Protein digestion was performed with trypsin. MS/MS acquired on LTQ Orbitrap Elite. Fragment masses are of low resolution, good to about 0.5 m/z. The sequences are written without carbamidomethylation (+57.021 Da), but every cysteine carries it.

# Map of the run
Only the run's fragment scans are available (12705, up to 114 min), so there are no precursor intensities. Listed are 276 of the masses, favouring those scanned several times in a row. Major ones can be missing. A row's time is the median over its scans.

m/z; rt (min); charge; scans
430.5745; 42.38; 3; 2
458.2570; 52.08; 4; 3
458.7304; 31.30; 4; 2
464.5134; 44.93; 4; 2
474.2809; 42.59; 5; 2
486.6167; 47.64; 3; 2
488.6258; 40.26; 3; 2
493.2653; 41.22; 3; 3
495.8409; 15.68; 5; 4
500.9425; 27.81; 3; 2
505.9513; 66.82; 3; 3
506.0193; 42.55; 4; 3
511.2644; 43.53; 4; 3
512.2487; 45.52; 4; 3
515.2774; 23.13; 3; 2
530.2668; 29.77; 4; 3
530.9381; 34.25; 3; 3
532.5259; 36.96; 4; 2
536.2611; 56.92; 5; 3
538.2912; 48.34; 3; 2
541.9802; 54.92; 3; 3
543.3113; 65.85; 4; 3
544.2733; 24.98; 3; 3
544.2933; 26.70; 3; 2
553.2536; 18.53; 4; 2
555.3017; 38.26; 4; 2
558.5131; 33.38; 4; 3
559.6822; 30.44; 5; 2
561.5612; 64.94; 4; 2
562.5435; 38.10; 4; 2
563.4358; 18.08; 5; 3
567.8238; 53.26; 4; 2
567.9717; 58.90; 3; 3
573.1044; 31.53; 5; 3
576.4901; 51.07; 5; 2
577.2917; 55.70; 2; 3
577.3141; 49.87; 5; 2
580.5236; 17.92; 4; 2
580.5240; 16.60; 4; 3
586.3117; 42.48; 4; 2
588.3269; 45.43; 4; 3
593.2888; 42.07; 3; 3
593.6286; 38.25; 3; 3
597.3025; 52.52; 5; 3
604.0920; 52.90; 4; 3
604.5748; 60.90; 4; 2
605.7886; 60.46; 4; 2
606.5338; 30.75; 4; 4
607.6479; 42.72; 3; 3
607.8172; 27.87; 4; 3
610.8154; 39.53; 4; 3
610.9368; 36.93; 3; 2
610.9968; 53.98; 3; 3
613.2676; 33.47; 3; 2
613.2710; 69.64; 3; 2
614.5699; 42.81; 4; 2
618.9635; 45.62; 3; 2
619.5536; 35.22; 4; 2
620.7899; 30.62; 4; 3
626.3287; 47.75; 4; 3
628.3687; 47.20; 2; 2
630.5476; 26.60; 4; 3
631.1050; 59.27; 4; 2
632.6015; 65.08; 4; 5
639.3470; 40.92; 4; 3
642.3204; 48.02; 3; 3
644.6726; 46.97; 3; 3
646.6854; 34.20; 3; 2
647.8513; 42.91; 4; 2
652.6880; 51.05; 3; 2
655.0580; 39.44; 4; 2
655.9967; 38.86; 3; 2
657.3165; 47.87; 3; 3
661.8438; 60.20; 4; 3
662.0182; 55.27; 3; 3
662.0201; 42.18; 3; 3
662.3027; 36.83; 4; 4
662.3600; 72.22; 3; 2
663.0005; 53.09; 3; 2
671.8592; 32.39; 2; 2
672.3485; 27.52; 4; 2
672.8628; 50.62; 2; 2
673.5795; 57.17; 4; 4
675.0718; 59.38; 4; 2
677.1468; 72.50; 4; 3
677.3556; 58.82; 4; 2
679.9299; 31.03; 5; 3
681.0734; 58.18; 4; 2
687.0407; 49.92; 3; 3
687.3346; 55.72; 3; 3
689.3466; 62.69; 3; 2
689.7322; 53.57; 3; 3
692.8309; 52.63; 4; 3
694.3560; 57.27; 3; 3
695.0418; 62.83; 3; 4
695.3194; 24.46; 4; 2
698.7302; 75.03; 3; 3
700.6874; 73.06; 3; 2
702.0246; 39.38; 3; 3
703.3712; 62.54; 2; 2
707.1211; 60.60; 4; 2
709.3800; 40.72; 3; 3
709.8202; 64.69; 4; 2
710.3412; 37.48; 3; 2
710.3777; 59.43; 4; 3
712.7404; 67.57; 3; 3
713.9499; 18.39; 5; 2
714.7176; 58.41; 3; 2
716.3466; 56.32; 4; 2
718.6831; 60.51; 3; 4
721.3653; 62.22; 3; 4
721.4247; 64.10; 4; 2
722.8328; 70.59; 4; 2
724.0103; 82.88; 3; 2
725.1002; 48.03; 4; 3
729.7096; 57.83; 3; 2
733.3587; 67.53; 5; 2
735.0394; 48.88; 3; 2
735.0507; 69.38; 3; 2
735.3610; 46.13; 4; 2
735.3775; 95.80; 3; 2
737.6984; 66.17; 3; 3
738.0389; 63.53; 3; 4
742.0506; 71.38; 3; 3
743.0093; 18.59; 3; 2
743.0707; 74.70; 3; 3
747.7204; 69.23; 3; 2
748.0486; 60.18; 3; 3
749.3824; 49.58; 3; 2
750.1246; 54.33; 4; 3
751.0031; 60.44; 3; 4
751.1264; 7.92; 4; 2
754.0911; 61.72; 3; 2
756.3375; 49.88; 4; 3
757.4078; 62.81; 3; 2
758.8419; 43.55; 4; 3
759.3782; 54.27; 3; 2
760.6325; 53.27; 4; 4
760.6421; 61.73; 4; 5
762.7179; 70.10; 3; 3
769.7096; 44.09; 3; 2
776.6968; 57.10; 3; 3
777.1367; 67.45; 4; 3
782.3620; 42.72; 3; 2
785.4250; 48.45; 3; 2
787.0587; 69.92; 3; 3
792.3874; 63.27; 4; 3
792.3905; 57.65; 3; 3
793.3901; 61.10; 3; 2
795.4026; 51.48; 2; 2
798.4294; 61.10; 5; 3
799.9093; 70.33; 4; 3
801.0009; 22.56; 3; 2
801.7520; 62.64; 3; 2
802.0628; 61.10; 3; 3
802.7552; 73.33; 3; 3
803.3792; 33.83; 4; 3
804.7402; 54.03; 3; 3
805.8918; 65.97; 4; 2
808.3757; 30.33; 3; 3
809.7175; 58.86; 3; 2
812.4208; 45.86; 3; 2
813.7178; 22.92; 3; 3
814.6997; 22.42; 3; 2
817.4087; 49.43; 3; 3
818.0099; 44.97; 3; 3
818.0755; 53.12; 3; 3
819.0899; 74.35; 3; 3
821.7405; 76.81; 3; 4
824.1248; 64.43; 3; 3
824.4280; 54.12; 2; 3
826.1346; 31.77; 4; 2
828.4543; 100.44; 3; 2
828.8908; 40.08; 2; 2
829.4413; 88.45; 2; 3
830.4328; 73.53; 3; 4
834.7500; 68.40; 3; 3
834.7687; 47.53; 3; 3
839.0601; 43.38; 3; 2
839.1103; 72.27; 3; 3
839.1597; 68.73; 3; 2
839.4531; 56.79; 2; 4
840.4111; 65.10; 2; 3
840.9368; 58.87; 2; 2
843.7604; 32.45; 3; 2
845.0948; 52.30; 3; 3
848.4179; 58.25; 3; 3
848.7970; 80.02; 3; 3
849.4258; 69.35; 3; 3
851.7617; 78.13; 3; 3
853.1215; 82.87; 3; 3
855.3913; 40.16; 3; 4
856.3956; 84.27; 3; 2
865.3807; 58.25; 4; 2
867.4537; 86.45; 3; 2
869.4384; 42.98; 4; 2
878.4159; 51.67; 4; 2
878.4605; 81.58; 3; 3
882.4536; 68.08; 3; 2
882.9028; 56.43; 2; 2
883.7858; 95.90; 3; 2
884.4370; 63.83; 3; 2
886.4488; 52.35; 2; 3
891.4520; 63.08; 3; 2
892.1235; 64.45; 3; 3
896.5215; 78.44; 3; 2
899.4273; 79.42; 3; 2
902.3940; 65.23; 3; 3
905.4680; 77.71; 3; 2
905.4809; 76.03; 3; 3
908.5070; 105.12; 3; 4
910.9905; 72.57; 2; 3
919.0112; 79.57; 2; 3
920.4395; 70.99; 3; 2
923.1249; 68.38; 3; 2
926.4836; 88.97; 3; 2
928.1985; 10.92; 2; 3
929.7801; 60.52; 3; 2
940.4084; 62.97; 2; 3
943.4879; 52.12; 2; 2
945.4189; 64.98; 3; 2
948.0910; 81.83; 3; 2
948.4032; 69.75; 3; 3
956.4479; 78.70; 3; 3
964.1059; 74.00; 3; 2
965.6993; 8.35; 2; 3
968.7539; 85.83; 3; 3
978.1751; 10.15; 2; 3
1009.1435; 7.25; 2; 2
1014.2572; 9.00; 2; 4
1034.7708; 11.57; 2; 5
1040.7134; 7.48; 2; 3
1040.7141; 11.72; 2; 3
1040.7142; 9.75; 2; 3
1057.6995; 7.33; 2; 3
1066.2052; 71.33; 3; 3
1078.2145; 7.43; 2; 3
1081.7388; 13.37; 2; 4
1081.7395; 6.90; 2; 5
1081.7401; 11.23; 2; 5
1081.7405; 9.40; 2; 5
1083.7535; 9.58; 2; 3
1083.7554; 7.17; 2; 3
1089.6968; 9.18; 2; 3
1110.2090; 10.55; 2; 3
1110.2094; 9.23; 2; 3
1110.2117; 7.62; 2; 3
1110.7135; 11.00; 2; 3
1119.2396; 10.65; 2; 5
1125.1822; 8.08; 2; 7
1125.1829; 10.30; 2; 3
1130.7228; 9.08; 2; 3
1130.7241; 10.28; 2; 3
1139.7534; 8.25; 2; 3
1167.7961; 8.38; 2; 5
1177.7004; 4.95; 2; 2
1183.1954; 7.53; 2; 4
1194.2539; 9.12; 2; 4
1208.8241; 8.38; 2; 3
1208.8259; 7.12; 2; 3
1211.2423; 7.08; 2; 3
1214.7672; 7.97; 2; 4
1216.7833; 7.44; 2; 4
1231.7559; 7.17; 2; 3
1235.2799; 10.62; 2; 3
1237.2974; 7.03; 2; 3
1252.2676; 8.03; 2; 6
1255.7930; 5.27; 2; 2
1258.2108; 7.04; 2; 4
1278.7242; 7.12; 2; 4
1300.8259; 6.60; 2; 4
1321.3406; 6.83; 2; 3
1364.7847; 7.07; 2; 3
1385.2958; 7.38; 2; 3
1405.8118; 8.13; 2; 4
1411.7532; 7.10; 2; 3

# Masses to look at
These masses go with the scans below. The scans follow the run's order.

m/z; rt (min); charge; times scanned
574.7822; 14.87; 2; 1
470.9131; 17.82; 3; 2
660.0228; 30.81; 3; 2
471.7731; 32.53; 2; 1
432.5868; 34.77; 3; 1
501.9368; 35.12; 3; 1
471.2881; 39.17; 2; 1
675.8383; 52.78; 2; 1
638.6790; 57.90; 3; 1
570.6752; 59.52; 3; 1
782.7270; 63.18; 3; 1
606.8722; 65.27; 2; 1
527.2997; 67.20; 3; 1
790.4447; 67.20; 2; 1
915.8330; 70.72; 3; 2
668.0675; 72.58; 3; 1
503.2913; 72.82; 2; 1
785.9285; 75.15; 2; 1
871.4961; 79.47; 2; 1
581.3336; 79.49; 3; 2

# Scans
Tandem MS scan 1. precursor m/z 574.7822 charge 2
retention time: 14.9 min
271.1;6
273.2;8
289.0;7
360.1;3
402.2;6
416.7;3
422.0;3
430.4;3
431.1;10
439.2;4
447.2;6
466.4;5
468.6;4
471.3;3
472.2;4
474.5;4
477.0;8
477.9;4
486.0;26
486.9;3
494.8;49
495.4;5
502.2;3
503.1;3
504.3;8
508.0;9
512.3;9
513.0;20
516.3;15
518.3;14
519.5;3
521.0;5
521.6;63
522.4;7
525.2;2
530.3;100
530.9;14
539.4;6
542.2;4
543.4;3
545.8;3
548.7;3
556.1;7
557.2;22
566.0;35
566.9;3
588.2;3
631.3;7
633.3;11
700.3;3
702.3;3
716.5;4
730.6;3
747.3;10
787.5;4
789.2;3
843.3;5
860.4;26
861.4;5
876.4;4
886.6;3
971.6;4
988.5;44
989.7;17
Likeliest peptide: SGKSSADNLQAA
Confidence in the match: 99%
Could also be: nothing close
Fragment assignments:
b3: 273.2
b4: 360.1
y4: 402.2
b5: 447.2
b10++: 494.8
y5: 516.3
b6: 518.3
b11++: 530.3
parent-H2O++: 566.0
y6: 631.3
b7: 633.3
y7: 702.3
b8: 747.3
b9-NH3: 843.3
b9: 860.4
b9 M+1: 861.4
y9: 876.4
b10: 988.5
b10 M+1: 989.7

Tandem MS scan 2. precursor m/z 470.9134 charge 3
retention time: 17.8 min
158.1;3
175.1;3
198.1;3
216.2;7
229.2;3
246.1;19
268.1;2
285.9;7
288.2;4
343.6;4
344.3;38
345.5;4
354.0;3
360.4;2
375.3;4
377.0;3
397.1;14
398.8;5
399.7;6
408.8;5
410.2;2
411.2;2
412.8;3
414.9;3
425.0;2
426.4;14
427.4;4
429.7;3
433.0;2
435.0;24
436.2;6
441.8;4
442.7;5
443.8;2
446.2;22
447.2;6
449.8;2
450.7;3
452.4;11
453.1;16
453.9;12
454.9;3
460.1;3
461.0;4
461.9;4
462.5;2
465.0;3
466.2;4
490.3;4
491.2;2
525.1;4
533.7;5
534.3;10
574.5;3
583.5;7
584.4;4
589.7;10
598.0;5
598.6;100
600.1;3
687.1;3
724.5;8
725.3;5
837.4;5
Likeliest peptide: SKESYELKAEAR
Confidence in the match: 99%
Could also be: nothing close
Fragment assignments:
y1-NH3: 158.1
y1: 175.1
b2-H2O: 198.1
b2: 216.2
y2: 246.1
y6++: 344.3
y3: 375.3
y7++: 408.8
y4: 446.2
y4 M+1: 447.2
y8++: 490.3
y10++: 598.6
b6: 724.5
b6 M+1: 725.3
b7: 837.4

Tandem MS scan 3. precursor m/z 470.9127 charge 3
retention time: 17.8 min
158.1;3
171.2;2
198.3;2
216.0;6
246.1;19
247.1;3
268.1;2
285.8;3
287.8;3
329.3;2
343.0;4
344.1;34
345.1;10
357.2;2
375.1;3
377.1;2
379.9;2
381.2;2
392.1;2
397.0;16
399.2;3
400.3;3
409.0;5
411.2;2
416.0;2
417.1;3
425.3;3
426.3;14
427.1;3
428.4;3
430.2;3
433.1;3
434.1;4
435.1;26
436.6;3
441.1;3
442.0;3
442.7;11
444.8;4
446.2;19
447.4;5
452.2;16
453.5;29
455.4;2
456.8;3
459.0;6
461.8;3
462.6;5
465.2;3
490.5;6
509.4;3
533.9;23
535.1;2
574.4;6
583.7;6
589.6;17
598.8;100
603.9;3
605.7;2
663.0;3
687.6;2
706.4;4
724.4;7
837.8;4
Same precursor as scan 2 and at about the same time. The peaks in common include that scan's b2, y2, y3, y4 and y6++.
Likeliest peptide: SKESYELKAEAR
Confidence in the match: 99%
Could also be: nothing close
Fragment assignments:
b2: 216.0
y2: 246.1
y6++: 344.1
y3: 375.1
y4: 446.2
y9++: 533.9
y10-H2O++ or y10-NH3++: 589.6

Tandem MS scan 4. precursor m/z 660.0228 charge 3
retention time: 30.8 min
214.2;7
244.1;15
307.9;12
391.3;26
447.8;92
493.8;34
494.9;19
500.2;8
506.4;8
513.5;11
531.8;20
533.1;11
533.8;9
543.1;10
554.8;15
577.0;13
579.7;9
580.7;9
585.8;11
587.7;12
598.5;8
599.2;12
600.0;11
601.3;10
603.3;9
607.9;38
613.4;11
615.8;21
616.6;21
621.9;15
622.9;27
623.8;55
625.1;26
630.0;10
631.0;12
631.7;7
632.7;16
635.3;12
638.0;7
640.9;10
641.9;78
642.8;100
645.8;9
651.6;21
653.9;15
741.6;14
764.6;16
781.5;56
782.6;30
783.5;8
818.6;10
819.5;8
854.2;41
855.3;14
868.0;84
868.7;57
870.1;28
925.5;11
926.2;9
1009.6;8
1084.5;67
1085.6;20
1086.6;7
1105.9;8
Likeliest peptide: GRNPSTGAEVDIPARNVPK
Confidence in the match: 99%
Could also be: nothing close
Fragment assignments:
b2: 214.2
y2: 244.1
y7++: 391.3
y8++: 447.8
b11-H2O++: 533.8
b11++: 543.1
y10++: 554.8
b12++: 599.2
y5 or b6: 613.4
y7: 781.5
y7 M+1: 782.6
b16++: 818.6
b17++: 868.0
y9: 1009.6
b11: 1084.5
b11 M+1: 1085.6

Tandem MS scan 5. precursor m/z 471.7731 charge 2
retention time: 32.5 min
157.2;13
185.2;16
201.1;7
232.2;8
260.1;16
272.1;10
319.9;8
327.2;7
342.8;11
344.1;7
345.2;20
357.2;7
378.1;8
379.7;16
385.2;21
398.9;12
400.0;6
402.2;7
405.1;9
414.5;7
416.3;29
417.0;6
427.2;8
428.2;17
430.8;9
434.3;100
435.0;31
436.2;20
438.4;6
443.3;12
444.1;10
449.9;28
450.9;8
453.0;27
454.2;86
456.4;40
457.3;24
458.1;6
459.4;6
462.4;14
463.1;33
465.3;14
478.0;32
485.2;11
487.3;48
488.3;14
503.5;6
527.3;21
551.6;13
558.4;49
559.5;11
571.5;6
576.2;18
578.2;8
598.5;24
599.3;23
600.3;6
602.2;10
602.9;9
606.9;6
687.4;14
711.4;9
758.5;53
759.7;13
Likeliest peptide: LAAEAAALRG
Confidence in the match: 99%
Could also be: nothing close
Fragment assignments:
a2: 157.2
b2: 185.2
y2: 232.2
y3-H2O: 327.2
y7++: 344.1
y3: 345.2
a4: 357.2
b4: 385.2
y4: 416.3
b9++: 434.3
b5-H2O: 438.4
b5: 456.4
parent-H2O++: 463.1
y5: 487.3
y5 M+1: 488.3
b6: 527.3
y6: 558.4
y6 M+1: 559.5
b7: 598.5
y7: 687.4
b8: 711.4
y8: 758.5
y8 M+1: 759.7

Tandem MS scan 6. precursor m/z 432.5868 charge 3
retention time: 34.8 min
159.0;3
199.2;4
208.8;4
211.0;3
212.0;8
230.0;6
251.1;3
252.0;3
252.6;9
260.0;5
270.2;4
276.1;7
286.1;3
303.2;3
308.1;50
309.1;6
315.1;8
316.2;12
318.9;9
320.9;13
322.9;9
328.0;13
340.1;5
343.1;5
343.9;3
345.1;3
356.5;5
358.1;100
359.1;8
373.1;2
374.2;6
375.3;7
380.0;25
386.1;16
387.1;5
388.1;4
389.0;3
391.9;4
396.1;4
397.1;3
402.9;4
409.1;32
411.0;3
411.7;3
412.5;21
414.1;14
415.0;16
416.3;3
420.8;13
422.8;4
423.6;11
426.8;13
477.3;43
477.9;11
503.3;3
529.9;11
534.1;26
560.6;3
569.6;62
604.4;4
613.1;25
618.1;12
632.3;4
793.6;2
Likeliest peptide: ASAIHAIESIKR
Confidence in the match: 99%
Could also be: nothing close
Fragment assignments:
b2: 159.0
b3-H2O: 212.0
b3: 230.0
b6++: 276.1
y2: 303.2
y8+++: 318.9
b4: 343.1
y10+++: 380.0
y7++ or y11+++: 409.1
y3: 416.3
parent-H2O+++: 426.8
y8++: 477.3
y4: 503.3
y9++: 534.1
y10++: 569.6
y11++: 613.1
y5: 632.3

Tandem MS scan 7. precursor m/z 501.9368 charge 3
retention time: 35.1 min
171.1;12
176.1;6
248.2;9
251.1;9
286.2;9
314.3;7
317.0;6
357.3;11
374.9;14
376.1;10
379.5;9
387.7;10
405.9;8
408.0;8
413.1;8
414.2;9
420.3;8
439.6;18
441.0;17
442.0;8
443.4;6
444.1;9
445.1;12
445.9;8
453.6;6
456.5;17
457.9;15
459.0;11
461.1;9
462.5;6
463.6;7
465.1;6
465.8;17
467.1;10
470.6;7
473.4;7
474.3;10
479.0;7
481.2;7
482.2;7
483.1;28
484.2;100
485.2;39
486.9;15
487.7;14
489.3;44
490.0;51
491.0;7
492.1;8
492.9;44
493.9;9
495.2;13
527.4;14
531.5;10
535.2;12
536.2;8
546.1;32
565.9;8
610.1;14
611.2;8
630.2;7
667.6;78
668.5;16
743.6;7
Likeliest peptide: GLDQLPDDHPLKR
Confidence in the match: 50%
Could also be: nothing close
Fragment assignments:
b2: 171.1
b3: 286.2
b4: 414.2
y7++: 441.0
y8++: 489.3
b5: 527.4
y9++: 546.1
y10++: 610.1
y11++: 667.6

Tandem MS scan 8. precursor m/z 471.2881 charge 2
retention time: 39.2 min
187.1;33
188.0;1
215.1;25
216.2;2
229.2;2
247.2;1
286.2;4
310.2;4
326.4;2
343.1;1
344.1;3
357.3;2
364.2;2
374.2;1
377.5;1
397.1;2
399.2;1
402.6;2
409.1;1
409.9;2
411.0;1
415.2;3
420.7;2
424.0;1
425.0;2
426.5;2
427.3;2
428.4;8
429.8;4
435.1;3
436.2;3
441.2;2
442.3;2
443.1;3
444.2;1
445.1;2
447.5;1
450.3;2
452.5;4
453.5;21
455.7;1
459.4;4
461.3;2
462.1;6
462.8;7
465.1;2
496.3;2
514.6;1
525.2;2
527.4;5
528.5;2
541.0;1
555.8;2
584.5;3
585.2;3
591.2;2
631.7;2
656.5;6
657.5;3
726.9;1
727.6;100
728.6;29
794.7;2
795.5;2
Likeliest peptide: TIAEVPLAK
Confidence in the match: 99%
Could also be: nothing close
Fragment assignments:
a2: 187.1
b2: 215.1
b3: 286.2
b4: 415.2
y4: 428.4
y5: 527.4
y5 M+1: 528.5
y6: 656.5
y6 M+1: 657.5
y7: 727.6
y7 M+1: 728.6

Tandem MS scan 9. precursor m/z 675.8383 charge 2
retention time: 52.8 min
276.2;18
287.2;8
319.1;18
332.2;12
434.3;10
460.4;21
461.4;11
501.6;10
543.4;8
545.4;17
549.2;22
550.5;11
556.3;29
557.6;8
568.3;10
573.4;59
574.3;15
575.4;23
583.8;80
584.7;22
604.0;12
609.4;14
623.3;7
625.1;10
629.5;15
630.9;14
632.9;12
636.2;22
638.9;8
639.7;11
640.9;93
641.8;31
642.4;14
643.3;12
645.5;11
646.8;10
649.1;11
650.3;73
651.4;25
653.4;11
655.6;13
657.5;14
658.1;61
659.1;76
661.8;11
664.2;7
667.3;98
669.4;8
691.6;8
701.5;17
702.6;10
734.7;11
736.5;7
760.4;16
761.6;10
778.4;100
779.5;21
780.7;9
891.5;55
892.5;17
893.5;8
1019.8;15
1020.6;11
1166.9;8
Likeliest peptide: ALFQIQTDDGSR
Confidence in the match: 99%
Could also be: nothing close
Fragment assignments:
y3: 319.1
b3: 332.2
y4: 434.3
b4: 460.4
a5: 545.4
y5: 549.2
b5-NH3: 556.3
b5: 573.4
b5 M+1: 574.3
y10++: 583.8
y6: 650.3
y6 M+1: 651.4
parent-H2O++: 667.3
b6: 701.5
b6 M+1: 702.6
y7-H2O: 760.4
y7: 778.4
y7 M+1: 779.5
y8: 891.5
y8 M+1: 892.5

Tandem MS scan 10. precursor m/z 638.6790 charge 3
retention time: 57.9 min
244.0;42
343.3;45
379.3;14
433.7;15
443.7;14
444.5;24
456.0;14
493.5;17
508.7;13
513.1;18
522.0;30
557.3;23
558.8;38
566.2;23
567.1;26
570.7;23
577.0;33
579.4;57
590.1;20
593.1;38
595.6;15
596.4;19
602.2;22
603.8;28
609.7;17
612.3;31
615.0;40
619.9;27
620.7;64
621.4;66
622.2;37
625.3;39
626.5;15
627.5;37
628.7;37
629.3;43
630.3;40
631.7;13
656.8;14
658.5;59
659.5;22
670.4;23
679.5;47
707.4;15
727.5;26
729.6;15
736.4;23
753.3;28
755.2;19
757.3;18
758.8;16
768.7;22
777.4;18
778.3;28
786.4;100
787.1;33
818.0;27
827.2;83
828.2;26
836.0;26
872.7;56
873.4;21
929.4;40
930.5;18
Likeliest peptide: AGNAKSEDGVLDVTLTVPK
Confidence in the match: 99%
Could also be: nothing close
Fragment assignments:
y2: 244.0
y3: 343.3
y4: 444.5
y9++: 493.5
b11++: 522.0
y5: 557.3
b12++: 579.4
b13++ or y12++: 628.7
y6: 658.5
y6 M+1: 659.5
b14++: 679.5
b16++: 786.4
b17++: 836.0
y8: 872.7
b10: 929.4
b10 M+1: 930.5

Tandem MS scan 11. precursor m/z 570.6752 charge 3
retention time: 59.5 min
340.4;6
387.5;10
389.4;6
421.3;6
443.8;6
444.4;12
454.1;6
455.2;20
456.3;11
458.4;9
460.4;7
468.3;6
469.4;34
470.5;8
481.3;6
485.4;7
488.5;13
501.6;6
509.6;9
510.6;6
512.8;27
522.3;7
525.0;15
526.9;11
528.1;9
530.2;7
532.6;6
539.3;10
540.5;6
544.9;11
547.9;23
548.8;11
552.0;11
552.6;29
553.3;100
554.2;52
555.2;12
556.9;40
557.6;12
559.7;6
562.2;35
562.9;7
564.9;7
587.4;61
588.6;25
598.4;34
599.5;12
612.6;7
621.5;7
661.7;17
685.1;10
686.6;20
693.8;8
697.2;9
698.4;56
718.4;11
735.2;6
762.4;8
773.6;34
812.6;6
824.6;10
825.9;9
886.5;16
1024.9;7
Likeliest peptide: LKQVEPELSVVVLEK
Confidence in the match: 99%
Could also be: nothing close
Fragment assignments:
y7++: 387.5
y3: 389.4
y8++: 443.8
b4 or b8++: 469.4
y4: 488.5
b9++: 512.8
b10-H2O++: 553.3
y10++: 556.9
b10++: 562.2
parent-H2O+++: 564.9
y5: 587.4
y5 M+1: 588.6
b5: 598.4
b5 M+1: 599.5
y11++: 621.5
b12++: 661.7
y6: 686.6
b13++: 718.4
y13++: 735.2
y7: 773.6
b7: 824.6
y8: 886.5

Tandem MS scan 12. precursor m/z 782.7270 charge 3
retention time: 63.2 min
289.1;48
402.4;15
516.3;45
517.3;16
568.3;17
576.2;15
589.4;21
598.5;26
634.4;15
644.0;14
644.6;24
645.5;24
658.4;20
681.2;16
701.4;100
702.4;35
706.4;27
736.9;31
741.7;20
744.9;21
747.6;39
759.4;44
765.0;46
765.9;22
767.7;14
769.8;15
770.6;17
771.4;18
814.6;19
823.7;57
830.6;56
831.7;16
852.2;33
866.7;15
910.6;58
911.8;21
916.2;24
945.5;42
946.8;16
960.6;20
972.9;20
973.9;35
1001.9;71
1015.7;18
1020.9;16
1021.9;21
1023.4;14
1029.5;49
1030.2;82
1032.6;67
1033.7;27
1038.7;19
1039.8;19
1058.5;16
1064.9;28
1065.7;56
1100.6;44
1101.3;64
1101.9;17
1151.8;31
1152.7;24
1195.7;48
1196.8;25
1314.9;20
Likeliest peptide: KAAEAYLQYLYSDEGQNIAAK
Confidence in the match: 99%
Could also be: nothing close
Fragment assignments:
y3: 289.1
y4: 402.4
y5: 516.3
y5 M+1: 517.3
y11++: 598.5
b6: 634.4
y6: 644.6
y7: 701.4
y7 M+1: 702.4
b7: 747.6
b13++: 759.4
b14-H2O++: 814.6
b14++: 823.7
y8: 830.6
y8 M+1: 831.7
b15++: 852.2
b16++: 916.2
y9: 945.5
b17++: 972.9
y17++: 973.9
b18++: 1029.5
y10: 1032.6
y10 M+1: 1033.7
b9 or y18++: 1038.7
b19++ or y19-H2O++: 1064.9
b20++: 1100.6
b10: 1151.8
b10 M+1: 1152.7
y11: 1195.7
y11 M+1: 1196.8
b11: 1314.9

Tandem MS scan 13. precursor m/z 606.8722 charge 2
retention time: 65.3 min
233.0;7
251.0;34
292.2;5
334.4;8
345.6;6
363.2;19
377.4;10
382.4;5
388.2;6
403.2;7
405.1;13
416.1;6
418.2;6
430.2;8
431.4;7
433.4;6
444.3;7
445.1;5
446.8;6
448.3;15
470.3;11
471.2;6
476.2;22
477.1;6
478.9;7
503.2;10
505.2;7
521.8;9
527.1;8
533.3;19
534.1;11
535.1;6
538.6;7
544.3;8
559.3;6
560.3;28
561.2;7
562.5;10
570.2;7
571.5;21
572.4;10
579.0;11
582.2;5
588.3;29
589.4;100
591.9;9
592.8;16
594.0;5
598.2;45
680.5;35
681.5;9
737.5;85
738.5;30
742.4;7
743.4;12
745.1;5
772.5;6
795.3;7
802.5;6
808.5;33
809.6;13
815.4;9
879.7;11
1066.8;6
Likeliest peptide: IGYAAGPLPLIK
Confidence in the match: 99%
Could also be: nothing close
Fragment assignments:
b4: 405.1
a5: 448.3
y4: 470.3
b5: 476.2
b5 M+1: 477.1
a6: 505.2
y10++: 521.8
b6: 533.3
parent-H2O++: 598.2
y6: 680.5
y6 M+1: 681.5
y7: 737.5
y7 M+1: 738.5
b8: 743.4
y8: 808.5
y8 M+1: 809.6
b11: 1066.8

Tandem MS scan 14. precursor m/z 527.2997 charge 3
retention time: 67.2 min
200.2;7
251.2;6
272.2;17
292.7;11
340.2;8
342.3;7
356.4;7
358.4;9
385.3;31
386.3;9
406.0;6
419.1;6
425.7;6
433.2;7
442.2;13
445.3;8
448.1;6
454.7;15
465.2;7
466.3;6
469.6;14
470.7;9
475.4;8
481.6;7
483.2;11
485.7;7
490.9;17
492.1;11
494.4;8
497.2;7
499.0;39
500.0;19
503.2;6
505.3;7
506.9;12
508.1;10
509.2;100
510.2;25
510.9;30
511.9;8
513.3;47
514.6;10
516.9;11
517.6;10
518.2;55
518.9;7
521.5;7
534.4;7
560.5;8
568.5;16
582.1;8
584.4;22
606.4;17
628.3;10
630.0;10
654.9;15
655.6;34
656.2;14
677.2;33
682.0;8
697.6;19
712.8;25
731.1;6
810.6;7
Likeliest peptide: NIQIVELDAAQLPR
Confidence in the match: 99%
Could also be: nothing close
Fragment assignments:
a2: 200.2
y2: 272.2
b3: 356.4
y3: 385.3
y3 M+1: 386.3
b7++: 406.0
b9++: 499.0
y9++: 506.9
y4: 513.3
b10++: 534.4
b5: 568.5
y5: 584.4
b12++: 654.9
y6: 655.6
y12++: 677.2
b6: 697.6
b7: 810.6

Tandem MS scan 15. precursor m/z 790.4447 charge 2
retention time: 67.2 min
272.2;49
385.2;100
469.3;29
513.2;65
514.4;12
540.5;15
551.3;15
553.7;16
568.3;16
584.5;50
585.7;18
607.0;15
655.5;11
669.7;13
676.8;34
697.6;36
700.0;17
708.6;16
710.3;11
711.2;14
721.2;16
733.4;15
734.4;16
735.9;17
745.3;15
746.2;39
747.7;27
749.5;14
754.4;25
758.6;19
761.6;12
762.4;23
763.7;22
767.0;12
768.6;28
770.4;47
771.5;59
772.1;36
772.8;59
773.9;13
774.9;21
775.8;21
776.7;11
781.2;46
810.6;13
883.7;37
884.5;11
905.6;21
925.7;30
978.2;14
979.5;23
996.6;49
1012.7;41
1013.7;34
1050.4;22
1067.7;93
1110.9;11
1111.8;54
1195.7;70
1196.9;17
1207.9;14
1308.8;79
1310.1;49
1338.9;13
The same neutral mass as scan 14, at another charge and at about the same time. Recurring here: that scan's b6, b7, y2, y3, y4, y5, y6 and y12++.
Likeliest peptide: NIQIVELDAAQLPR
Confidence in the match: 99%
Could also be: nothing close
Fragment assignments:
y2: 272.2
y3: 385.2
b4: 469.3
y4: 513.2
a5: 540.5
b5-NH3: 551.3
b5: 568.3
y5: 584.5
y6: 655.5
y12++: 676.8
b6: 697.6
y7: 770.4
parent-H2O++: 781.2
b7: 810.6
y8: 883.7
y8 M+1: 884.5
b8: 925.7
b9-NH3: 979.5
b9: 996.6
y9: 1012.7
y9 M+1: 1013.7
b10: 1067.7
y10: 1111.8
b11: 1195.7
b11 M+1: 1196.9
b12: 1308.8

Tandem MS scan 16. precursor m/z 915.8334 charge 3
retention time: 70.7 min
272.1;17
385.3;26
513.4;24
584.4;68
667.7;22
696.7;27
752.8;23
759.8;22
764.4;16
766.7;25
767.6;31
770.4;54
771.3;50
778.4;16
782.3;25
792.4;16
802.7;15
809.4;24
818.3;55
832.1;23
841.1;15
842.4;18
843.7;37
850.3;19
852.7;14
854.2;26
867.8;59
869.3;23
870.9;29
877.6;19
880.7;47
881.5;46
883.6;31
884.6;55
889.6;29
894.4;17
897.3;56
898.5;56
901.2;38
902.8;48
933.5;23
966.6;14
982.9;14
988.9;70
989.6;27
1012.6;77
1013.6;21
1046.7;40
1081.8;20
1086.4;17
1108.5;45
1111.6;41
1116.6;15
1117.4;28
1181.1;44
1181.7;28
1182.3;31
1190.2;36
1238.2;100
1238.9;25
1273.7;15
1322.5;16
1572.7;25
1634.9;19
Compared with scan 14, the neutral mass is about 1165.60 Da heavier. Shared peaks include that scan's y2, y3, y4 and y5. Moved by the same mass, divided by the ion's charge: scan 14's b7++ to 988.9 (b18++ here), b9++ to 1081.8 (b20++ here), b10++ to 1117.4 (b21++ here).
Likeliest peptide: VTPADITENPKNIQIVELDAAQLPR
Confidence in the match: 90%
Could also be: nothing close
Fragment assignments:
y2: 272.1
y3: 385.3
y4: 513.4
y5: 584.4
y7: 770.4
b15++: 818.3
b16++: 867.8
y8: 883.6
y16++: 902.8
b18++: 988.9
y9: 1012.6
y9 M+1: 1013.6
b20++: 1081.8
y10: 1111.6
b21++: 1117.4
b22++: 1181.1
b15: 1634.9

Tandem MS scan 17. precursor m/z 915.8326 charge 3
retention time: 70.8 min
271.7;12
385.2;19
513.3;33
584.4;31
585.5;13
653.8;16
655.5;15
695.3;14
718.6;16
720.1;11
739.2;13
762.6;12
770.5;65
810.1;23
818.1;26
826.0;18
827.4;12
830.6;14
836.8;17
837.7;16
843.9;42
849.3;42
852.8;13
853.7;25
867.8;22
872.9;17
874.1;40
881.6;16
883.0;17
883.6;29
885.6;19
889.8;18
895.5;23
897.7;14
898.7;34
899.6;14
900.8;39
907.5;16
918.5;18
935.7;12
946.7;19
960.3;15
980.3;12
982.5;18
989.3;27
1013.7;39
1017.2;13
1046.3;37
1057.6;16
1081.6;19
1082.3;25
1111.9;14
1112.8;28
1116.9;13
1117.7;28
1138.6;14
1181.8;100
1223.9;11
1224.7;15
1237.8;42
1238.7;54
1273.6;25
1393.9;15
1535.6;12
Same precursor as scan 16 and at about the same time. Recurring here: scan 16's b16++, b20++, b21++, y3, y4, y5, y7 and y8.
Likeliest peptide: VTPADITENPKNIQIVELDAAQLPR
Confidence in the match: 99%
Could also be: nothing close
Fragment assignments:
y3: 385.2
y4: 513.3
y5: 584.4
y5 M+1: 585.5
y7: 770.5
b15++: 818.1
b8: 827.4
y23+++: 849.3
b16++: 867.8
y24+++: 883.0
y8: 883.6
y17++: 960.3
b19++: 1046.3
b20++: 1081.6
b21++: 1116.9
a11: 1138.6
y11: 1224.7
b23++: 1237.8
y23++: 1273.6
b13: 1393.9

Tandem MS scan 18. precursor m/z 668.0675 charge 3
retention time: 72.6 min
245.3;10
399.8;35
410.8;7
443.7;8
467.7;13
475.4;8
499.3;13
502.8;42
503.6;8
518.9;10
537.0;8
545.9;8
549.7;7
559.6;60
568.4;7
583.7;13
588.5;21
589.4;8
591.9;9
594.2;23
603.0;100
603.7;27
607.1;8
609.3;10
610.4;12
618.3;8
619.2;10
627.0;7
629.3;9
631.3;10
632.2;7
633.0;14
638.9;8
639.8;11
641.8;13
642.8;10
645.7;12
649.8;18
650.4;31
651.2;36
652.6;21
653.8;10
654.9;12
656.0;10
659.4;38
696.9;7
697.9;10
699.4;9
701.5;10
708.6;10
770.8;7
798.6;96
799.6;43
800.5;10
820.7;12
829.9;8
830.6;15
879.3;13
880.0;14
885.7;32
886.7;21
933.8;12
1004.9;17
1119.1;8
Likeliest peptide: ERPQVPIIALSPIIQTAR
Confidence in the match: 99%
Could also be: nothing close
Fragment assignments:
y7++: 399.8
b7++: 410.8
y8++: 443.7
b8++: 467.7
y4: 475.4
b9++: 502.8
b10++: 559.6
y5: 588.5
y5 M+1: 589.4
y11++: 591.9
b11++: 603.0
b5: 610.4
b12++: 651.2
y13++: 696.9
y6: 701.5
y7: 798.6
y7 M+1: 799.6
b7: 820.7
b16++: 879.3
y8: 885.7
y8 M+1: 886.7
b8: 933.8
b9: 1004.9

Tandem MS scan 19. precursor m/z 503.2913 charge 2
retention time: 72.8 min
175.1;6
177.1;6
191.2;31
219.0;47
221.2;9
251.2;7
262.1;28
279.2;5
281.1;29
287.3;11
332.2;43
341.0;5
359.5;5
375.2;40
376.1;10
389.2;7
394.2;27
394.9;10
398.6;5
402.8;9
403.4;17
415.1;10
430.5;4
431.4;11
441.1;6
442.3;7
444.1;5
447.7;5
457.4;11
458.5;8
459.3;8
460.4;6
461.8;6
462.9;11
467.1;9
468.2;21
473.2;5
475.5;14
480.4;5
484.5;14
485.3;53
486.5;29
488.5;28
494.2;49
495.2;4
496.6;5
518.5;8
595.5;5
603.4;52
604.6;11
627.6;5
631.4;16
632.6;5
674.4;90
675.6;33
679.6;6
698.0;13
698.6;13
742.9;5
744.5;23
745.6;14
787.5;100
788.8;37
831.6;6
Likeliest peptide: AFLADILSR
Confidence in the match: 99%
Could also be: nothing close
Fragment assignments:
y1: 175.1
a2: 191.2
y2: 262.1
b3: 332.2
y3: 375.2
y3 M+1: 376.1
b4: 403.4
y4: 488.5
parent-H2O++: 494.2
y5: 603.4
y5 M+1: 604.6
b6: 631.4
b6 M+1: 632.6
y6: 674.4
y6 M+1: 675.6
b7: 744.5
b7 M+1: 745.6
y7: 787.5
b8: 831.6

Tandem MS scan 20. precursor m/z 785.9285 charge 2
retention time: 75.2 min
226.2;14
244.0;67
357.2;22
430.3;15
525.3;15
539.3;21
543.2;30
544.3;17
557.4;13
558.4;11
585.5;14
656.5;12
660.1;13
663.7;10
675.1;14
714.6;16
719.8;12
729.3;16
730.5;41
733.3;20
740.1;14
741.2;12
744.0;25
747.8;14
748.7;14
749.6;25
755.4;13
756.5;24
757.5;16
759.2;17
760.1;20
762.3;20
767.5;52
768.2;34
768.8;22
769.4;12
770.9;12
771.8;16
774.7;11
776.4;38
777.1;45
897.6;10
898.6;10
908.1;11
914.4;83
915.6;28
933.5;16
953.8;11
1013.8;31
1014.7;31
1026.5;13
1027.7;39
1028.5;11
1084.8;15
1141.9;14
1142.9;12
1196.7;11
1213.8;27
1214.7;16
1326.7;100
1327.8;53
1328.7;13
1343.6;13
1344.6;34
Likeliest peptide: ILSDGAVQGWWIPK as its M+1 isotope
Confidence in the match: 99%
Could also be: nothing close
Fragment assignments:
y2-H2O: 226.2
y2: 244.0
y3: 357.2
y4-H2O: 525.3
b6-H2O: 539.3
y4: 543.2
b6: 557.4
b7: 656.5
y5: 729.3
parent-H2O++: 776.4
y7: 914.4
y7 M+1: 915.6
y8: 1013.8
b10: 1027.7
b10 M+1: 1028.5
y9: 1084.8
b11-NH3: 1196.7
b12: 1326.7
b12 M+1: 1327.8
y12: 1343.6

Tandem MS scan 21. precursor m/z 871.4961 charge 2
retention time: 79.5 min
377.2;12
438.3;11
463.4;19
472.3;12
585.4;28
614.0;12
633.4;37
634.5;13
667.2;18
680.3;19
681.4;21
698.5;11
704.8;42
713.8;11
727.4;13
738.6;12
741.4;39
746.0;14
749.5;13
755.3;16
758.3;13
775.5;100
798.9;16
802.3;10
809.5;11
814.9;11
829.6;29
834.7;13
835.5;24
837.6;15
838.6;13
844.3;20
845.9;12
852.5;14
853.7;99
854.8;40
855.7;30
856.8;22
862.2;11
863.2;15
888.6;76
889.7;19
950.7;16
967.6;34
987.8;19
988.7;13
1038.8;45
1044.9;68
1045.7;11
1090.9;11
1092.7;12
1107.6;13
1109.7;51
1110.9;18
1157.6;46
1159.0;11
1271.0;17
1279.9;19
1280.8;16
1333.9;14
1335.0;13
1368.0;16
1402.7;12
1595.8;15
Likeliest peptide: ASNQAILGVLAAGLSTGAK
Confidence in the match: 99%
Could also be: nothing close
Fragment assignments:
y5: 463.4
b5: 472.3
b6: 585.4
y7: 633.4
y7 M+1: 634.5
b7-NH3: 681.4
b7: 698.5
y8: 704.8
a8: 727.4
b8-NH3: 738.6
b8: 755.3
y9: 775.5
b9-NH3: 837.6
y10: 888.6
y10 M+1: 889.7
b10-NH3: 950.7
b10: 967.6
y11: 987.8
y11 M+1: 988.7
b11: 1038.8
y12: 1044.9
y12 M+1: 1045.7
b12-NH3: 1092.7
b12: 1109.7
b12 M+1: 1110.9
y13: 1157.6
y14: 1271.0
b14: 1279.9
b14 M+1: 1280.8
b18: 1595.8

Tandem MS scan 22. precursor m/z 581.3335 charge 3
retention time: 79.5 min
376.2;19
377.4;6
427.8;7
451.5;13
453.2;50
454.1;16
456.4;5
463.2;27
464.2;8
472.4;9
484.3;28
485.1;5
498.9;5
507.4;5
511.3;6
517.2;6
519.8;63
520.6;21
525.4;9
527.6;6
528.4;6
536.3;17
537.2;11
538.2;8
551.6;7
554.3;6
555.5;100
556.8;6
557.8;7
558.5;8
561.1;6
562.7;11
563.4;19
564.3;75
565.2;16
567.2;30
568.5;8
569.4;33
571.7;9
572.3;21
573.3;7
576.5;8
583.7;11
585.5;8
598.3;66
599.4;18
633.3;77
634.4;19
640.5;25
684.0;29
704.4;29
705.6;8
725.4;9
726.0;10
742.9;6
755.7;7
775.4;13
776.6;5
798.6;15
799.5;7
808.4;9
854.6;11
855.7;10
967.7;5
The same neutral mass as scan 21, in a different charge state and at about the same time. Shared peaks include that scan's y5, y7, y8 and y9.
Likeliest peptide: ASNQAILGVLAAGLSTGAK
Confidence in the match: 99%
Could also be: nothing close
Fragment assignments:
y4: 376.2
y4 M+1: 377.4
b9++: 427.8
y5: 463.2
y5 M+1: 464.2
b10++: 484.3
b11++: 519.8
b12++: 555.5
b6-H2O: 567.2
b13++: 583.7
y7: 633.3
y7 M+1: 634.4
b14++: 640.5
b15++: 684.0
y8: 704.4
b16-H2O++: 725.4
y9: 775.4
y9 M+1: 776.6
b18++: 798.6
b9: 854.6

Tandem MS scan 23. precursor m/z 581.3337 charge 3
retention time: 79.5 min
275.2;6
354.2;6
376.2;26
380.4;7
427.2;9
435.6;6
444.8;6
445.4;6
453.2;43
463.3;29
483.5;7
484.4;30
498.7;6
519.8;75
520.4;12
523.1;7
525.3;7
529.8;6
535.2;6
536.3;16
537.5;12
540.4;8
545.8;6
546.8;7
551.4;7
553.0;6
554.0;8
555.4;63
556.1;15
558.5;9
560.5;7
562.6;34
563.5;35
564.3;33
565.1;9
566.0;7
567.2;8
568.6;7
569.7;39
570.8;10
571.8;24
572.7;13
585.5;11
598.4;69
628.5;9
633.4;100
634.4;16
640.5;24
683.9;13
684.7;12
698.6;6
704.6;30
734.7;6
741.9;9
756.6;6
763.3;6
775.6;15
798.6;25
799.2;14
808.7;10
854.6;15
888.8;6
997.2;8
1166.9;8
The same precursor as scan 22 and at about the same time. Shared peaks include scan 22's b14++, b15++, b18++, y4, y5, y7, y8 and y9.
Likeliest peptide: ASNQAILGVLAAGLSTGAK
Confidence in the match: 99%
Could also be: nothing close
Fragment assignments:
y3: 275.2
y4: 376.2
y10++: 444.8
y5: 463.3
b10++: 484.4
b11++: 519.8
y12++: 523.1
b12++: 555.4
b6: 585.5
y7: 633.4
y7 M+1: 634.4
b14++: 640.5
b15++: 683.9
b7: 698.6
y8: 704.6
b16++: 734.7
b17++: 763.3
y9: 775.6
b18++: 798.6
b9: 854.6
b13: 1166.9

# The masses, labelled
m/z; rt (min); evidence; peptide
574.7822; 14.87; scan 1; SGKSSADNLQAA
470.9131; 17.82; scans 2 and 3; SKESYELKAEAR
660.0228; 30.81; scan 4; GRNPSTGAEVDIPARNVPK
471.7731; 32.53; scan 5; LAAEAAALRG
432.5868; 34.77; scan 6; ASAIHAIESIKR
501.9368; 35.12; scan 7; GLDQLPDDHPLKR (uncertain)
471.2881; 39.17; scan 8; TIAEVPLAK
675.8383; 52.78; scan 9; ALFQIQTDDGSR
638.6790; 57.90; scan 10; AGNAKSEDGVLDVTLTVPK
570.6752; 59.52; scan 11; LKQVEPELSVVVLEK
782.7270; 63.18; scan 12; KAAEAYLQYLYSDEGQNIAAK
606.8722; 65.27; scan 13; IGYAAGPLPLIK
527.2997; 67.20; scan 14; NIQIVELDAAQLPR
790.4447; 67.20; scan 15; NIQIVELDAAQLPR
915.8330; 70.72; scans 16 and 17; VTPADITENPKNIQIVELDAAQLPR
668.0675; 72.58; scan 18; ERPQVPIIALSPIIQTAR
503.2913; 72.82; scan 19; AFLADILSR
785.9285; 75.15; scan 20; ILSDGAVQGWWIPK as its M+1 isotope
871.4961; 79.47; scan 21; ASNQAILGVLAAGLSTGAK
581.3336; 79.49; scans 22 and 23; ASNQAILGVLAAGLSTGAK